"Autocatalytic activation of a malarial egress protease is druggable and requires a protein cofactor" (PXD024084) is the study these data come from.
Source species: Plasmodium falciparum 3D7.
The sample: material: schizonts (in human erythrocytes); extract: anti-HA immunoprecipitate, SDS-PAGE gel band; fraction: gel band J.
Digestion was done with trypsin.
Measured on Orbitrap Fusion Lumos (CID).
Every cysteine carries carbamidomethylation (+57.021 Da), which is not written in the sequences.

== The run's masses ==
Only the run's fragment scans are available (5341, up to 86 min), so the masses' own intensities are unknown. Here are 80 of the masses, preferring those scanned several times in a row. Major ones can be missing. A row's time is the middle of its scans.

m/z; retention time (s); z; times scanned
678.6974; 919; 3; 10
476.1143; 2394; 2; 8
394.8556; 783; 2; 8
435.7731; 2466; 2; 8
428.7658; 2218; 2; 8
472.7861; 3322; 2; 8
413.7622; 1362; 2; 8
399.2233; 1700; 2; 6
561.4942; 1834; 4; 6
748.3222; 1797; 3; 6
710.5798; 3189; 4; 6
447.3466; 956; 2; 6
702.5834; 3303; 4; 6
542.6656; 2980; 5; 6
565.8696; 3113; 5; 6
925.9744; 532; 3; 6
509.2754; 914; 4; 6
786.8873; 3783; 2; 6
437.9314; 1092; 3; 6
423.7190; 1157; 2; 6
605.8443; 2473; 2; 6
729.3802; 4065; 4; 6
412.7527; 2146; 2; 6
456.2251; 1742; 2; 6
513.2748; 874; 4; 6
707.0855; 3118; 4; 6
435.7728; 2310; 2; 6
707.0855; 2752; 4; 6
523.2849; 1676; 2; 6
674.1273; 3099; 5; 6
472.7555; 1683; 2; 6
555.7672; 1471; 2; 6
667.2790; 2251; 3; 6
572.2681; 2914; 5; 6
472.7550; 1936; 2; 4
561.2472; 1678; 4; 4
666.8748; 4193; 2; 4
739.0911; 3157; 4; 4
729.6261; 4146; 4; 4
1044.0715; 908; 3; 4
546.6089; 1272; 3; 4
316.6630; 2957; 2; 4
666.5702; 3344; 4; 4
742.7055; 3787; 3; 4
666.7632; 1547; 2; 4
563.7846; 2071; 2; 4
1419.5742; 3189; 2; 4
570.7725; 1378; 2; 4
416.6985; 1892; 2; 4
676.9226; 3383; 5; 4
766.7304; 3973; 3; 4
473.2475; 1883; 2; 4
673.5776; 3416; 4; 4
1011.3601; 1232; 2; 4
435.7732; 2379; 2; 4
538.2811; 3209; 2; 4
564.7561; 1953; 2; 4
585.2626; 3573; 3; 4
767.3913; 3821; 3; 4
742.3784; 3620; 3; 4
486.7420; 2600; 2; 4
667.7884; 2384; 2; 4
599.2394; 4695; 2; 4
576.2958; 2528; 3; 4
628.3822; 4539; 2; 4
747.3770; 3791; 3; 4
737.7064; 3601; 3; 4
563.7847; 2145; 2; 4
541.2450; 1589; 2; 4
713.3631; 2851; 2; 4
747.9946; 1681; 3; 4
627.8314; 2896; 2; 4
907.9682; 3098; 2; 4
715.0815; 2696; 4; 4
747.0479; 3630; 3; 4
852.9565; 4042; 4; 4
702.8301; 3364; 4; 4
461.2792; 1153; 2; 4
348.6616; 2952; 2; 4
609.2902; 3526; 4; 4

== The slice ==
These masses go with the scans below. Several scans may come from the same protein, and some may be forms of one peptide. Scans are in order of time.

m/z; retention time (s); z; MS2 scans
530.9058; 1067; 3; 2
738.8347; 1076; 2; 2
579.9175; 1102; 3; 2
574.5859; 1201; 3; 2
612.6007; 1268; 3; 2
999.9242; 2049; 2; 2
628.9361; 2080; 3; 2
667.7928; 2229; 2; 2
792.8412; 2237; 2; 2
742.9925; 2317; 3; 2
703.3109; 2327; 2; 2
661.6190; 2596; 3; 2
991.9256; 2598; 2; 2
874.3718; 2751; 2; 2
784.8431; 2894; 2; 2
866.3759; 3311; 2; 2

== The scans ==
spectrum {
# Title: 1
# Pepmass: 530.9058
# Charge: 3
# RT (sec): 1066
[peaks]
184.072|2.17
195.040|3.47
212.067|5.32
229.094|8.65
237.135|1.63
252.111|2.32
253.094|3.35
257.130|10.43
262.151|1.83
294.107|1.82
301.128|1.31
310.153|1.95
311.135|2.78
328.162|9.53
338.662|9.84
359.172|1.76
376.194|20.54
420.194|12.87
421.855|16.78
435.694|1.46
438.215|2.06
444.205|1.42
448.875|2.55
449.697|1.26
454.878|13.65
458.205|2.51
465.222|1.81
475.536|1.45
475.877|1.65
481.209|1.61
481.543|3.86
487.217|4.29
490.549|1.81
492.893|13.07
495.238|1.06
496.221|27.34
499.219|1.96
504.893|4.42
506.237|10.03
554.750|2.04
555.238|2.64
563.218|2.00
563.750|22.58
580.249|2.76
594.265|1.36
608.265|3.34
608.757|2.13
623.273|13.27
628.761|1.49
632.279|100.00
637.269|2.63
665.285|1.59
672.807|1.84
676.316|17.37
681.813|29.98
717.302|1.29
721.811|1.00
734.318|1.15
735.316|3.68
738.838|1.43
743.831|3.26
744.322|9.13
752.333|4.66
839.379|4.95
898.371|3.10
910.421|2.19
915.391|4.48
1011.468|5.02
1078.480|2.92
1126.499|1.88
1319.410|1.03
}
Peptide call: NNVHDTAYYHNSR (confidence 99%)
Peak labels:
212.067 b2-NH3
229.094 b2
237.135 internal VH
252.111 internal HN
253.094 internal HD
257.130 y4^2
262.151 y2
301.128 internal YH
310.153 b3-H2O
311.135 b3-NH3
328.162 b3
338.662 y5^2
359.172 y3-NH3
376.194 y3
420.194 y6^2
421.855 y10^3
454.878 y11^3
458.205 b8^2
465.222 b4
492.893 y12^3
495.238 y4-H2O
499.219 internal TAYY
506.237 y8^2
554.750 y9-H2O^2
555.238 y9-NH3^2
563.218 b5-NH3
563.750 y9^2
580.249 b5
608.265 b10^2
623.273 y10-H2O^2
632.279 y10^2
665.285 b11^2
672.807 y11-H2O^2
676.316 y5
681.813 y11^2
734.318 b7-H2O
738.838 y12^2
752.333 b7
839.379 y6
898.371 b8-NH3
910.421 y7
915.391 b8
1011.468 y8
1126.499 y9

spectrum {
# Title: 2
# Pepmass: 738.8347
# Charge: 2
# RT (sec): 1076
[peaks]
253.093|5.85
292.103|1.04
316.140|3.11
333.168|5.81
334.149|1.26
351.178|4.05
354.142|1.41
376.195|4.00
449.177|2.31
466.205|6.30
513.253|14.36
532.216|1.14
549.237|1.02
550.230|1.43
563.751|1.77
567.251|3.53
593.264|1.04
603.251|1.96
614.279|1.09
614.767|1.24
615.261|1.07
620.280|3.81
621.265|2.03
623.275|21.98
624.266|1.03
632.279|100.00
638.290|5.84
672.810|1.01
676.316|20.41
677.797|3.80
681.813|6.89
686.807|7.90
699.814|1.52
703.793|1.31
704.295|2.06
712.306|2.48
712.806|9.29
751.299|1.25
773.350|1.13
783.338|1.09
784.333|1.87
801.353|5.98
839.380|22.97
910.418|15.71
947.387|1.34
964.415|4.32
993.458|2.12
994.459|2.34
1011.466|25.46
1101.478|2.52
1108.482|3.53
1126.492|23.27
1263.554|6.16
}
Compared with scan 1, this peptide measures about 114.04 Da lighter. Shared peaks include scan 1's y5, y6, y7, y8, y9, y9^2, y10^2 and y11^2. Moved by the same mass: that scan's b4 to 351.178 (b3 here), b5 to 466.205 (b4 here), b7 to 638.290 (b6 here), b8 to 801.353 (b7 here).
Peptide call: NVHDTAYYHNSR (confidence 99%)
Peak labels:
253.093 internal HD
333.168 b3-H2O
334.149 b3-NH3
351.178 b3
354.142 internal HDT
376.195 y3
449.177 b4-NH3
466.205 b4
513.253 y4
549.237 b5-H2O
550.230 b5-NH3
563.751 y9^2
567.251 b5
620.280 b6-H2O
621.265 b6-NH3
623.275 y10-H2O^2
632.279 y10^2
638.290 b6
672.810 y11-H2O^2
676.316 y5
681.813 y11^2
783.338 b7-H2O
784.333 b7-NH3
801.353 b7
839.380 y6
910.418 y7
947.387 b8-NH3
964.415 b8
993.458 y8-H2O
994.459 y8-H2O iso1
1011.466 y8
1101.478 b9
1108.482 y9-H2O
1126.492 y9
1263.554 y10

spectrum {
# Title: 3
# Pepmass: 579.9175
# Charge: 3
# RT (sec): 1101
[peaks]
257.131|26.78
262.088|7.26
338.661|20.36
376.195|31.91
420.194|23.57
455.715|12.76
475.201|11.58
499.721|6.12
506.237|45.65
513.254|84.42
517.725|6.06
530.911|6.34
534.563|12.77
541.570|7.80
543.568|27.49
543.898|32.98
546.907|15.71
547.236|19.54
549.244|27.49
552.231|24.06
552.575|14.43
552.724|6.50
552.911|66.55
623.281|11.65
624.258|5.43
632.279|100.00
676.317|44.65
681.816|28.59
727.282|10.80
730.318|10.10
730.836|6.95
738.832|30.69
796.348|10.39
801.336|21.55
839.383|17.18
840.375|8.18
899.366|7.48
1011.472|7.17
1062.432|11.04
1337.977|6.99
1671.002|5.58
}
Relative to scan 1, this peptide measures about 147.04 Da heavier. Shared peaks include scan 1's y5^2, y6, y6^2, y8, y8^2, y10^2, y11^2 and y12^2. Moved by the same mass: scan 1's b3 to 475.201 (b4 here), b5 to 727.282 (b6 here), b7 to 899.366 (b8 here), b8 to 1062.432 (b9 here).
Peptide call: M(+15.99)NNVHDTAYYHNSR (confidence 99%)
Peak labels:
257.131 y4^2
262.088 b2
338.661 y5^2
376.195 y3
420.194 y6^2
455.715 y7^2
475.201 b4
506.237 y8^2
513.254 y4
530.911 y13^3
623.281 y10-H2O^2
632.279 y10^2
676.317 y5
681.816 y11^2
727.282 b6
730.318 y12-NH3^2
738.832 y12^2
839.383 y6
899.366 b8
1011.472 y8
1062.432 b9

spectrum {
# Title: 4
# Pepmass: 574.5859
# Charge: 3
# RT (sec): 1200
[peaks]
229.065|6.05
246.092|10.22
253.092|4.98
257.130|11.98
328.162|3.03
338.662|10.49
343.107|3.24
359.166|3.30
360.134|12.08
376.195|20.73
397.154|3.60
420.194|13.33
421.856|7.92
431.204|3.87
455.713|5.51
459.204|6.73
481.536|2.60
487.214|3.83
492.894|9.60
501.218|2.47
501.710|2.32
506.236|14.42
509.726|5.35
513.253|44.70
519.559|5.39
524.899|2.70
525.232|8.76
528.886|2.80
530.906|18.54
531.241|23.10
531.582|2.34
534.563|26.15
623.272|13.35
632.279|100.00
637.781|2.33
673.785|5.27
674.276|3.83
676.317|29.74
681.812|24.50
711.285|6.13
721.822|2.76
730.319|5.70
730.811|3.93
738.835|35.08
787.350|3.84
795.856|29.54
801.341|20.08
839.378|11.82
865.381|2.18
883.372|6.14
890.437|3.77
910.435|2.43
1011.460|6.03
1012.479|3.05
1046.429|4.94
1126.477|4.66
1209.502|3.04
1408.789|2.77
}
Against scan 3, the neutral mass is about 15.99 Da lighter. Recurring here: scan 3's y6^2, y7^2, y8, y8^2, y10^2, y11^2, y12^2 and y13^3. Moved by the same mass: that scan's b2 to 246.092, b4 to 459.204, b6 to 711.285, b8 to 883.372, b9 to 1046.429.
Peptide call: MNNVHDTAYYHNSR (confidence 99%)
Peak labels:
229.065 b2-NH3
246.092 b2
253.092 internal HD
257.130 y4^2
328.162 internal NNV
338.662 y5^2
343.107 b3-NH3
359.166 y3-NH3
360.134 b3
376.195 y3
420.194 y6^2
455.713 y7^2
459.204 b4
492.894 y12^3
506.236 y8^2
513.253 y4
530.906 y13^3
531.241 y13^3 iso1
623.272 y10-H2O^2
632.279 y10^2
673.785 b11^2
676.317 y5
681.812 y11^2
711.285 b6
730.319 y12-NH3^2
730.811 b12^2
738.835 y12^2
787.350 y13-NH3^2
795.856 y13^2
839.378 y6
883.372 b8
1011.460 y8
1046.429 b9
1126.477 y9
1209.502 b10

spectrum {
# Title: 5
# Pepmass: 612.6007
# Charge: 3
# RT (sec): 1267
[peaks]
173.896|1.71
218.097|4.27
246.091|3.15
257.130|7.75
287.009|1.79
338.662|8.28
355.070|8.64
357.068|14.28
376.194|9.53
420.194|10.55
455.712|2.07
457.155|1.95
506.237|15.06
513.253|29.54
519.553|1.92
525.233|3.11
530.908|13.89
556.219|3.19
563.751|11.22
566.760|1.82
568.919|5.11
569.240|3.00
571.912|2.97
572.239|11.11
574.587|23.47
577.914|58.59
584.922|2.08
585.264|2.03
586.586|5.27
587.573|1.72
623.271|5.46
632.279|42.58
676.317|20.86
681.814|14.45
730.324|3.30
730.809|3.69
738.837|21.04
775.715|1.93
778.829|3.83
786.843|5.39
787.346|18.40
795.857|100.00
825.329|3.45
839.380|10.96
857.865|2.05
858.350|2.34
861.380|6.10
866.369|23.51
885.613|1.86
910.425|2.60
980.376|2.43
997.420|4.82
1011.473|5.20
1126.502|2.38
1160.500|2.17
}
Compared with scan 4, the neutral mass is about 114.04 Da heavier. Recurring here: that scan's y8, y8^2, y9, y10^2, y11^2, y12^2, y13^2 and y13^3. Shifted by that mass, divided by the ion's charge: that scan's b6 to 825.329 (b7 here), b8 to 997.420 (b9 here), b11^2 to 730.809 (b12^2 here).
Peptide call: NMNNVHDTAYYHNSR (confidence 99%)
Peak labels:
218.097 a2
246.091 b2
257.130 y4^2
338.662 y5^2
376.194 y3
420.194 y6^2
455.712 y7^2
457.155 b4-NH3
506.237 y8^2
513.253 y4
530.908 y13^3
556.219 b5-NH3
563.751 y9^2
574.587 y14^3
623.271 y10-H2O^2
632.279 y10^2
676.317 y5
681.814 y11^2
730.324 y12-NH3^2
730.809 b12^2
738.837 y12^2
778.829 b13-H2O^2
787.346 y13-NH3^2
795.857 y13^2
825.329 b7
839.380 y6
861.380 y14^2
910.425 y7
997.420 b9
1011.473 y8
1126.502 y9

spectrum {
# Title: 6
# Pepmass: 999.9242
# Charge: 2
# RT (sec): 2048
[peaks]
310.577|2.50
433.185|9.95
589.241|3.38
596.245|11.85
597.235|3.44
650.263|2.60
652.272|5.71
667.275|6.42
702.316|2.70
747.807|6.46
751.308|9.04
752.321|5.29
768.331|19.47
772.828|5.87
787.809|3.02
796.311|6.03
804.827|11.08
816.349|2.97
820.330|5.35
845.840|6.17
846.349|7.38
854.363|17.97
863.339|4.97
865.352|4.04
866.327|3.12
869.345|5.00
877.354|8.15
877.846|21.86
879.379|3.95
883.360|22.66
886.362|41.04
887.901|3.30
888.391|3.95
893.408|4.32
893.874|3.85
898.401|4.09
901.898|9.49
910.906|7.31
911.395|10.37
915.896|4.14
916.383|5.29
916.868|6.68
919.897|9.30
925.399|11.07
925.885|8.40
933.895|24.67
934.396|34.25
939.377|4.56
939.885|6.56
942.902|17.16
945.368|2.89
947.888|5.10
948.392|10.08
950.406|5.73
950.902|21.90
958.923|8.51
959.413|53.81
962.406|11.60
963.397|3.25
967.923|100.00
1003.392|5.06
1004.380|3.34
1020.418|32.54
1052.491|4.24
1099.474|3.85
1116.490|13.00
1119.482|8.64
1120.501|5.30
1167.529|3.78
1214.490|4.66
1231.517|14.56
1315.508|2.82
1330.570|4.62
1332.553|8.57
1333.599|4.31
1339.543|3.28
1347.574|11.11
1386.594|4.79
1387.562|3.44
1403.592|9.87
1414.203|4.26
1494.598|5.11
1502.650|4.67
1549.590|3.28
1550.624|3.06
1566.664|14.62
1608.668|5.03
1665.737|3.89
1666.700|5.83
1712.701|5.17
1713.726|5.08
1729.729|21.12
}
Peptide call: NIYNM(+15.99)NNVHDTAYYHN (confidence 99%)
Peak labels:
433.185 y3
596.245 y4
650.263 y5-NH3
652.272 b5
667.275 y5
702.316 b6-CH4SO
747.807 y12^2
751.308 y6-NH3
768.331 y6
772.828 y13-CH4SO^2
796.311 y13-NH3^2
804.827 y13^2
854.363 y14-CH4SO^2
863.339 b7-NH3
866.327 y7-NH3
877.354 y14-H2O^2
877.846 y14-NH3^2
883.360 y7
886.362 y14^2
910.906 y15-CH4SO^2
933.895 b15^2
934.396 y15-NH3^2
942.902 y15^2
962.406 b8-NH3
967.923 p-CH4SO^2
1003.392 y8-NH3
1020.418 y8
1052.491 b9-CH4SO
1099.474 b9-NH3
1116.490 b9
1119.482 y9
1214.490 b10-NH3
1231.517 b10
1332.553 b11
1347.574 y11
1386.594 b12-NH3
1403.592 b12
1494.598 y12
1566.664 b13
1608.668 y13
1665.737 b14-CH4SO
1712.701 b14-NH3
1729.729 b14

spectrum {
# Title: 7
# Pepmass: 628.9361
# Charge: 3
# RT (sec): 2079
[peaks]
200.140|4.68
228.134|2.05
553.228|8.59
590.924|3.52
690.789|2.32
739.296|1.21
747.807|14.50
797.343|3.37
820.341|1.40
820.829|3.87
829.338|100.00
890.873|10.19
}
Against scan 6, the neutral mass is about 114.05 Da lighter. Shifted by that mass, divided by the ion's charge: that scan's y12^2 to 690.789 (y11^2 here), y13^2 to 747.807 (y12^2 here), y14^2 to 829.338 (y13^2 here).
Peptide call: NIYNM(+15.99)NNVHDTAYYH (confidence 60%); or something unlisted (confidence 40%)
Peak labels:
200.140 a2
228.134 b2
553.228 y13^3
590.924 y14^3
690.789 y11^2
739.296 y12-NH3^2
747.807 y12^2
797.343 y13-CH4SO^2
820.341 y13-H2O^2
820.829 y13-NH3^2
829.338 y13^2

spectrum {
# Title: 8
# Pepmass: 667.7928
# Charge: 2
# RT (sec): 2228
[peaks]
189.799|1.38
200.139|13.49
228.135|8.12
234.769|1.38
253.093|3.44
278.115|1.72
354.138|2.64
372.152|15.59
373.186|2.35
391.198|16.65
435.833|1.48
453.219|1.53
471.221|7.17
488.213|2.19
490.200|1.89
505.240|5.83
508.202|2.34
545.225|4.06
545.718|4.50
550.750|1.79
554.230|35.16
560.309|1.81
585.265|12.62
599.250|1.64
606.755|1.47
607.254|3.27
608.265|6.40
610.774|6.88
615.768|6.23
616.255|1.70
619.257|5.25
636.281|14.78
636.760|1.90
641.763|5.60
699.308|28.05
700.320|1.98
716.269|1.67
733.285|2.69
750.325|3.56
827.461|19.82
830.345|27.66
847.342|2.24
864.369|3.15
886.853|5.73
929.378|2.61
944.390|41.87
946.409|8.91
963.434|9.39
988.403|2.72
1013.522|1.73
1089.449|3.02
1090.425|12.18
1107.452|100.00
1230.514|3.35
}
Relative to scan 6, this peptide measures about 664.26 Da lighter. Shifted by that mass, divided by the ion's charge: scan 6's y12 to 830.345 (y7 here), y13 to 944.390 (y8 here), y14^2 to 554.230 (y9^2 here), y15^2 to 610.774 (y10^2 here).
Peptide call: NIYNMNNVHDT (confidence 99%)
Peak labels:
200.139 a2
228.135 b2
253.093 internal HD
278.115 internal YN
354.138 y3-H2O
372.152 y3
373.186 b3-H2O
391.198 b3
471.221 y4
488.213 b4-NH3
505.240 b4
545.225 y9-H2O^2
545.718 y9-NH3^2
550.750 b9^2
554.230 y9^2
585.265 y5
608.265 b10^2
610.774 y10^2
619.257 b5-NH3
636.281 b5
699.308 y6
750.325 b6
830.345 y7
847.342 b7-NH3
864.369 b7
944.390 y8
946.409 b8-NH3
963.434 b8
1089.449 y9-H2O
1090.425 y9-NH3
1107.452 y9

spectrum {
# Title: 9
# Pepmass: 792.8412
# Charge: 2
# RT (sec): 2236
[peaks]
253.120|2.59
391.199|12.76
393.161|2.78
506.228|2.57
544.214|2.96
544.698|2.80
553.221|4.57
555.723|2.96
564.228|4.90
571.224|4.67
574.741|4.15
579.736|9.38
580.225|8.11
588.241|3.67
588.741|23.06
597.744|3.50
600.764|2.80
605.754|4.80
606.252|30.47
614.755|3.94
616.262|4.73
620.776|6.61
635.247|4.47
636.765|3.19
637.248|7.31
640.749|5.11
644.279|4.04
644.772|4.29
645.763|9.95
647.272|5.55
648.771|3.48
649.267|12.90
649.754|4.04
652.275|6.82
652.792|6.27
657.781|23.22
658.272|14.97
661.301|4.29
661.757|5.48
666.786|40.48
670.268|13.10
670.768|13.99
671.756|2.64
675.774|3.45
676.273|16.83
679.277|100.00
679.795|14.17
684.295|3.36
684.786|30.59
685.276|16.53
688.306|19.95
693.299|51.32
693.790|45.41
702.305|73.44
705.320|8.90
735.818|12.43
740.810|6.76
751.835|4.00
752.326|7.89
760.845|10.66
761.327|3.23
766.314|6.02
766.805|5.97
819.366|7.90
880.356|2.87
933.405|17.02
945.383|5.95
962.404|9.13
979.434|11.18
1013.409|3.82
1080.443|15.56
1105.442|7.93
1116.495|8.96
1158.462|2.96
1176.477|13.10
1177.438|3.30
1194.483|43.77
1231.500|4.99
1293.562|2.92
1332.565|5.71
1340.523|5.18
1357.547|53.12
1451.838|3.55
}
Compared with scan 6, this peptide measures about 414.17 Da lighter. Recurring here: that scan's b5, b9 and b11. Shifted by that mass: that scan's y8 to 606.252 (y5 here), y9 to 705.320 (y6 here), y11 to 933.405 (y8 here), y12 to 1080.443 (y9 here), y13 to 1194.483 (y10 here).
Peptide call: NIYNM(+15.99)NNVHDTAY (confidence 99%)
Peak labels:
253.120 y2
391.199 b3
588.241 y5-H2O
588.741 y10-H2O^2
597.744 y10^2
606.252 y5
616.262 b10^2
635.247 b5-NH3
652.275 b5
657.781 b11-H2O^2
658.272 b11-NH3^2
666.786 b11^2
670.268 y11-H2O^2
670.768 y11-NH3^2
679.277 y11^2
693.299 b12-H2O^2
693.790 b12-NH3^2
702.305 b12^2
705.320 y6
735.818 y12^2
760.845 p-CH4SO^2
766.314 b6
819.366 y7
880.356 b7
933.405 y8
962.404 b8-NH3
979.434 b8
1080.443 y9
1116.495 b9
1176.477 y10-H2O
1194.483 y10
1332.565 b11
1340.523 y11-NH3
1357.547 y11

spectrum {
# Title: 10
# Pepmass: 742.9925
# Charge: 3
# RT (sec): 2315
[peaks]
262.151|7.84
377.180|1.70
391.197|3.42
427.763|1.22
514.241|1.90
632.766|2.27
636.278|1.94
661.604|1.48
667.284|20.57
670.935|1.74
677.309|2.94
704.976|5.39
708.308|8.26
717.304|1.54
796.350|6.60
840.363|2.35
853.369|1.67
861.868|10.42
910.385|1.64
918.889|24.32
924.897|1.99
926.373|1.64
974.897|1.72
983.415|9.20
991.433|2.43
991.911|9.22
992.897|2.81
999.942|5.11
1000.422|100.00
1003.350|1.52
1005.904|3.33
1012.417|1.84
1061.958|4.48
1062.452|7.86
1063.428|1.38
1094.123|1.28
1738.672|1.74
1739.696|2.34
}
Against scan 1, the neutral mass is about 636.26 Da heavier. The peaks in common include that scan's y2. Moved by the same mass, divided by the ion's charge: scan 1's b11^2 to 983.415 (b16^2 here), y12^3 to 704.976 (y17^3 here).
Peptide call: NIYNMNNVHDTAYYHN(+0.98)SR (confidence 99%)
Peak labels:
262.151 y2
377.180 y3
391.197 b3
514.241 y4
632.766 y10^2
636.278 b5
667.284 y16^3
677.309 y5
704.976 y17^3
796.350 y13^2
840.363 y6
861.868 y14^2
910.385 y15-NH3^2
918.889 y15^2
974.897 b16-NH3^2
983.415 b16^2
991.911 y16-NH3^2
1000.422 y16^2

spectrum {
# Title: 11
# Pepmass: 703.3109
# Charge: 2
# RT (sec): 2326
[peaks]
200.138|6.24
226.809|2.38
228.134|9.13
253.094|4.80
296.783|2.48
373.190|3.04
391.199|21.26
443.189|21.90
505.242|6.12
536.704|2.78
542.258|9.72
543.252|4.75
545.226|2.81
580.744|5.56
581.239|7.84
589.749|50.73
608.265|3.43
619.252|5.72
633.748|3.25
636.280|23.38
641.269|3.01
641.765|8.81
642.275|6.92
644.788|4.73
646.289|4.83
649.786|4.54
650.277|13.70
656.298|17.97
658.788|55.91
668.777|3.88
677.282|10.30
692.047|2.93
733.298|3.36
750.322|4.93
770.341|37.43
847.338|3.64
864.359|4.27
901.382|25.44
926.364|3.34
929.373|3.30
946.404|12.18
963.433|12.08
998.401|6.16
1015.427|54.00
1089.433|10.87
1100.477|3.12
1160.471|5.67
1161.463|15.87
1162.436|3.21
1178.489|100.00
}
Compared with scan 8, the neutral mass is about 71.04 Da heavier. Shared peaks include scan 8's b2, b3, b4, b5, b6, b7, b8 and b10^2. Shifted by that mass: scan 8's y3 to 443.189 (y4 here), y4 to 542.258 (y5 here), y5 to 656.298 (y6 here), y6 to 770.341 (y7 here), y7 to 901.382 (y8 here).
Peptide call: NIYNMNNVHDTA (confidence 99%)
Peak labels:
200.138 a2
228.134 b2
253.094 internal HD
373.190 b3-H2O
391.199 b3
443.189 y4
505.242 b4
542.258 y5
580.744 y10-H2O^2
581.239 y10-NH3^2
589.749 y10^2
608.265 b10^2
619.252 b5-NH3
636.280 b5
646.289 y11^2
649.786 b11-H2O^2
650.277 b11-NH3^2
656.298 y6
658.788 b11^2
733.298 b6-NH3
750.322 b6
770.341 y7
847.338 b7-NH3
864.359 b7
901.382 y8
946.404 b8-NH3
963.433 b8
998.401 y9-NH3
1015.427 y9
1160.471 y10-H2O
1161.463 y10-NH3
1178.489 y10

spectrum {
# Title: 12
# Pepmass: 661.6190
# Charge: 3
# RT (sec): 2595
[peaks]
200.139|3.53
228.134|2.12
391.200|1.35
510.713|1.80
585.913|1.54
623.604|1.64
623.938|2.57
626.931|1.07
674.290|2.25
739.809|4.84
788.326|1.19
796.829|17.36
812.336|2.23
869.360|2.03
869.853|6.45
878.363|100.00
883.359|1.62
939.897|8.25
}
Relative to scan 6, the neutral mass is about 16.00 Da lighter. Shared peaks include scan 6's y7. Moved by the same mass, divided by the ion's charge: scan 6's y12^2 to 739.809, y13^2 to 796.829, y14^2 to 878.363.
Peptide call: NIYNMNNVHDTAYYHN (confidence 90%)
Peak labels:
200.139 a2
228.134 b2
391.200 b3
510.713 y8^2
585.913 y14^3
623.604 y15^3
623.938 y15^3 iso1
674.290 y11^2
739.809 y12^2
788.326 y13-NH3^2
796.829 y13^2
869.360 y14-H2O^2
869.853 y14-NH3^2
878.363 y14^2
883.359 y7

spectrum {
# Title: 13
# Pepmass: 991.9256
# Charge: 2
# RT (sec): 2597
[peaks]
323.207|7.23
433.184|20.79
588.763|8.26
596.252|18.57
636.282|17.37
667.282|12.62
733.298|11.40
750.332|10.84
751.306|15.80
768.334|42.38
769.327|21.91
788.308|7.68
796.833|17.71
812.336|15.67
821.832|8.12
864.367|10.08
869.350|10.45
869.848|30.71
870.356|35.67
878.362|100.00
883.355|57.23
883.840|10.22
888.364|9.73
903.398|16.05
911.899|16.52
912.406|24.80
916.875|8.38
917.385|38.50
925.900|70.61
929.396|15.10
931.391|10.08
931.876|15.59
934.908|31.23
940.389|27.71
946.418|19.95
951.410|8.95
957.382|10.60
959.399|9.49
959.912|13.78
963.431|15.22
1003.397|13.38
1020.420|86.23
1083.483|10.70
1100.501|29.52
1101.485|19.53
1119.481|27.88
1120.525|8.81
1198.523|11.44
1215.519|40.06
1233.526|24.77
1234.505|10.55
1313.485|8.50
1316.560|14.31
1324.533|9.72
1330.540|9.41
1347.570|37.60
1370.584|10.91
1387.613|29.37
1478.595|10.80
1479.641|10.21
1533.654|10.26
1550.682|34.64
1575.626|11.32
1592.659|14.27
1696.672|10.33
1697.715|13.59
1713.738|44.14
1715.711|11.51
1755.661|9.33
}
The same neutral mass as scan 12, at another charge and at about the same time. The peaks in common include scan 12's y7, y13^2 and y14^2.
Peptide call: NIYNMNNVHDTAYYHN (confidence 99%)
Peak labels:
433.184 y3
596.252 y4
636.282 b5
667.282 y5
733.298 b6-NH3
750.332 b6
751.306 y6-NH3
768.334 y6
788.308 y13-NH3^2
796.833 y13^2
864.367 b7
869.350 y14-H2O^2
869.848 y14-NH3^2
870.356 y14-NH3^2 iso1
878.362 y14^2
883.355 y7
917.385 b15-NH3^2
925.900 b15^2
934.908 y15^2
946.418 b8-NH3
963.431 b8
1003.397 y8-NH3
1020.420 y8
1083.483 b9-NH3
1100.501 b9
1101.485 y9-H2O
1119.481 y9
1215.519 b10
1233.526 y10
1316.560 b11
1330.540 y11-NH3
1347.570 y11
1370.584 b12-NH3
1387.613 b12
1478.595 y12
1533.654 b13-NH3
1550.682 b13
1575.626 y13-NH3
1592.659 y13
1713.738 b14

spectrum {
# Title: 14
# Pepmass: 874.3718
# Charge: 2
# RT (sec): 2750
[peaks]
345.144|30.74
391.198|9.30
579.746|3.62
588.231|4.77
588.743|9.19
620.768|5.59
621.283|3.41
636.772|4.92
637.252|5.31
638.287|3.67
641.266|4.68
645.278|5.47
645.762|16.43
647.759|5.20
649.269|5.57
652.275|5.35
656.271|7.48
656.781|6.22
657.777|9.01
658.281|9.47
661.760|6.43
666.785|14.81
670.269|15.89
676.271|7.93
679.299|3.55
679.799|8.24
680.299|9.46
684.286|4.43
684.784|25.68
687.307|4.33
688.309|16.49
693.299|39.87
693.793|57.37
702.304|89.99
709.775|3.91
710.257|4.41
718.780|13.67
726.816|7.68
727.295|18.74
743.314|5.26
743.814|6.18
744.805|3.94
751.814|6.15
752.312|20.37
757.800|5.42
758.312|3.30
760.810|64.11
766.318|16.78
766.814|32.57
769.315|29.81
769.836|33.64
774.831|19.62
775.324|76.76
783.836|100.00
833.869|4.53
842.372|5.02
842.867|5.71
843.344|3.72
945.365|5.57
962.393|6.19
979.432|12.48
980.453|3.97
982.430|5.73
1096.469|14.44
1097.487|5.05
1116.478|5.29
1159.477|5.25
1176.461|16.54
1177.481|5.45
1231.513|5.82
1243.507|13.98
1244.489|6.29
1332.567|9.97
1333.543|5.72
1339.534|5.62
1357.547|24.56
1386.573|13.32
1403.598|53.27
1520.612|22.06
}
Compared with scan 9, the neutral mass is about 163.06 Da heavier. Shared peaks include scan 9's b3, b5, b6, b8, b11, b11^2 and b12^2. Moved by the same mass: that scan's y5 to 769.315 (y6 here), y7 to 982.430 (y8 here), y8 to 1096.469 (y9 here), y9 to 1243.507 (y10 here), y10 to 1357.547 (y11 here).
Peptide call: NIYNM(+15.99)NNVHDTAYY (confidence 99%)
Peak labels:
345.144 y2
391.198 b3
652.275 b5
657.777 b11-H2O^2
658.281 b11-H2O^2 iso1
666.785 b11^2
670.269 y11-H2O^2
693.299 b12-H2O^2
693.793 b12-NH3^2
702.304 b12^2
760.810 y12^2
766.318 b6
769.315 y6
774.831 b13-H2O^2
775.324 b13-NH3^2
783.836 b13^2
842.372 p-CH4SO^2
842.867 p-CH4SO^2 iso1
979.432 b8
982.430 y8
1096.469 y9
1231.513 b10
1243.507 y10
1332.567 b11
1339.534 y11-H2O
1357.547 y11
1386.573 b12-NH3
1403.598 b12
1520.612 y12

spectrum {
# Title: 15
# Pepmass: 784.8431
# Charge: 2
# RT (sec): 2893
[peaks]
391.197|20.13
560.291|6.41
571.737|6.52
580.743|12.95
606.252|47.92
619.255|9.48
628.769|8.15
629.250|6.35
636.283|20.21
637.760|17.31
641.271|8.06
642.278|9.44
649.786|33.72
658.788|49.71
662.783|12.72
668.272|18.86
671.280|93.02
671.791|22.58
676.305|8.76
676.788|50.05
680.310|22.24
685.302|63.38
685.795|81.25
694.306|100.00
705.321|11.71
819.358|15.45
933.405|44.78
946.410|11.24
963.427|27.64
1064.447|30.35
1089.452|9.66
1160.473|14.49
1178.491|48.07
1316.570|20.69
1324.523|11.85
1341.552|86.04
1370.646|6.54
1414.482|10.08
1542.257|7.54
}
Against scan 9, the neutral mass is about 16.00 Da lighter. Shared peaks include scan 9's b3, y5, y6, y7 and y8. Shifted by that mass, divided by the ion's charge: that scan's b5 to 636.283, b8 to 963.427, b11 to 1316.570, b11^2 to 658.788, b12^2 to 694.306.
Peptide call: NIYNMNNVHDTAY (confidence 99%)
Peak labels:
391.197 b3
580.743 y10-H2O^2
606.252 y5
619.255 b5-NH3
636.283 b5
649.786 b11-H2O^2
658.788 b11^2
671.280 y11^2
685.302 b12-H2O^2
685.795 b12-NH3^2
694.306 b12^2
705.321 y6
819.358 y7
933.405 y8
946.410 b8-NH3
963.427 b8
1064.447 y9
1160.473 y10-H2O
1178.491 y10
1316.570 b11
1324.523 y11-NH3
1341.552 y11

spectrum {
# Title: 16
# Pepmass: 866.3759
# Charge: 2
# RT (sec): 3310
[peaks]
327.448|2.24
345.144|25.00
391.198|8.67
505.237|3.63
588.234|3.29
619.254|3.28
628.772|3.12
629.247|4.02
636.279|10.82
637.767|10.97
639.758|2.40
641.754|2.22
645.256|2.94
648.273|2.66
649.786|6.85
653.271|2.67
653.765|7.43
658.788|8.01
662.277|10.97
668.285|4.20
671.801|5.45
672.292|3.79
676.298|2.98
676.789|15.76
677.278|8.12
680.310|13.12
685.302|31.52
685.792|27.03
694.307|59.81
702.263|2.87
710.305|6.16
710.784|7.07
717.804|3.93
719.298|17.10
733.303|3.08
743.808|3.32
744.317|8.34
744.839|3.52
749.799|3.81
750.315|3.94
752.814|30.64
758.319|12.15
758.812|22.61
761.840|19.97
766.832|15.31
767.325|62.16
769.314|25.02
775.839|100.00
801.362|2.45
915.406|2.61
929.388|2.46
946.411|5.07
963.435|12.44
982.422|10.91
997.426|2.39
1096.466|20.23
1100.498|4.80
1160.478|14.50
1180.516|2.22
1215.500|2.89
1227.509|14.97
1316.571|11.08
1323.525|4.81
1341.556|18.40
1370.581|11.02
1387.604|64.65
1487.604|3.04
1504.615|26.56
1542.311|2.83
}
Against scan 14, the neutral mass is about 15.99 Da lighter. Shared peaks include that scan's b3, y2, y6, y8 and y9. Shifted by that mass, divided by the ion's charge: that scan's b5 to 636.279, b6 to 750.315, b8 to 963.435, b11 to 1316.571, b11^2 to 658.788.
Peptide call: NIYNMNNVHDTAYY (confidence 99%)
Peak labels:
345.144 y2
391.198 b3
505.237 b4
619.254 b5-NH3
636.279 b5
649.786 b11-H2O^2
658.788 b11^2
662.277 y11-H2O^2
685.302 b12-H2O^2
685.792 b12-NH3^2
694.307 b12^2
733.303 b6-NH3
743.808 y12-H2O^2
750.315 b6
752.814 y12^2
766.832 b13-H2O^2
767.325 b13-NH3^2
769.314 y6
775.839 b13^2
946.411 b8-NH3
963.435 b8
982.422 y8
1096.466 y9
1100.498 b9
1227.509 y10
1316.571 b11
1341.556 y11
1370.581 b12-NH3
1387.604 b12
1487.604 y12-NH3
1504.615 y12

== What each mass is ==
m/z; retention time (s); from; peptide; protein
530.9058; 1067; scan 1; NNVHDTAYYHNSR; Merozoite surface protein MSA180 (Q8IJQ4)
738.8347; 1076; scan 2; NVHDTAYYHNSR; Merozoite surface protein MSA180 (Q8IJQ4)
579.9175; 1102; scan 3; M(+15.99)NNVHDTAYYHNSR; Merozoite surface protein MSA180 (Q8IJQ4)
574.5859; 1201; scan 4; MNNVHDTAYYHNSR; Merozoite surface protein MSA180 (Q8IJQ4)
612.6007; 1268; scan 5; NMNNVHDTAYYHNSR; Merozoite surface protein MSA180 (Q8IJQ4)
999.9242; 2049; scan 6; NIYNM(+15.99)NNVHDTAYYHN; Merozoite surface protein MSA180 (Q8IJQ4)
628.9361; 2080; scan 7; NIYNM(+15.99)NNVHDTAYYH (uncertain); Merozoite surface protein MSA180 (Q8IJQ4), if the peptide is right
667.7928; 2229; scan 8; NIYNMNNVHDT; Merozoite surface protein MSA180 (Q8IJQ4)
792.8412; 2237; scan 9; NIYNM(+15.99)NNVHDTAY; Merozoite surface protein MSA180 (Q8IJQ4)
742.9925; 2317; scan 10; NIYNMNNVHDTAYYHN(+0.98)SR; Merozoite surface protein MSA180 (Q8IJQ4)
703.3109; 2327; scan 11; NIYNMNNVHDTA; Merozoite surface protein MSA180 (Q8IJQ4)
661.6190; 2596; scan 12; NIYNMNNVHDTAYYHN; Merozoite surface protein MSA180 (Q8IJQ4)
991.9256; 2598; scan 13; NIYNMNNVHDTAYYHN; Merozoite surface protein MSA180 (Q8IJQ4)
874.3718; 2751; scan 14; NIYNM(+15.99)NNVHDTAYY; Merozoite surface protein MSA180 (Q8IJQ4)
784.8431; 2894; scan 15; NIYNMNNVHDTAY; Merozoite surface protein MSA180 (Q8IJQ4)
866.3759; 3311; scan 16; NIYNMNNVHDTAYY; Merozoite surface protein MSA180 (Q8IJQ4)

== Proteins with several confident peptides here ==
- Scans 1, 2, 3, 4, 5, 6, 8, 9, 10, 11, 12, 13, 14, 15 and 16: 10 peptides of Merozoite surface protein MSA180 (PF3D7_1014100, Q8IJQ4). These scans cover residues 703-720 of its 1455 residues. Scan 7 may belong here too.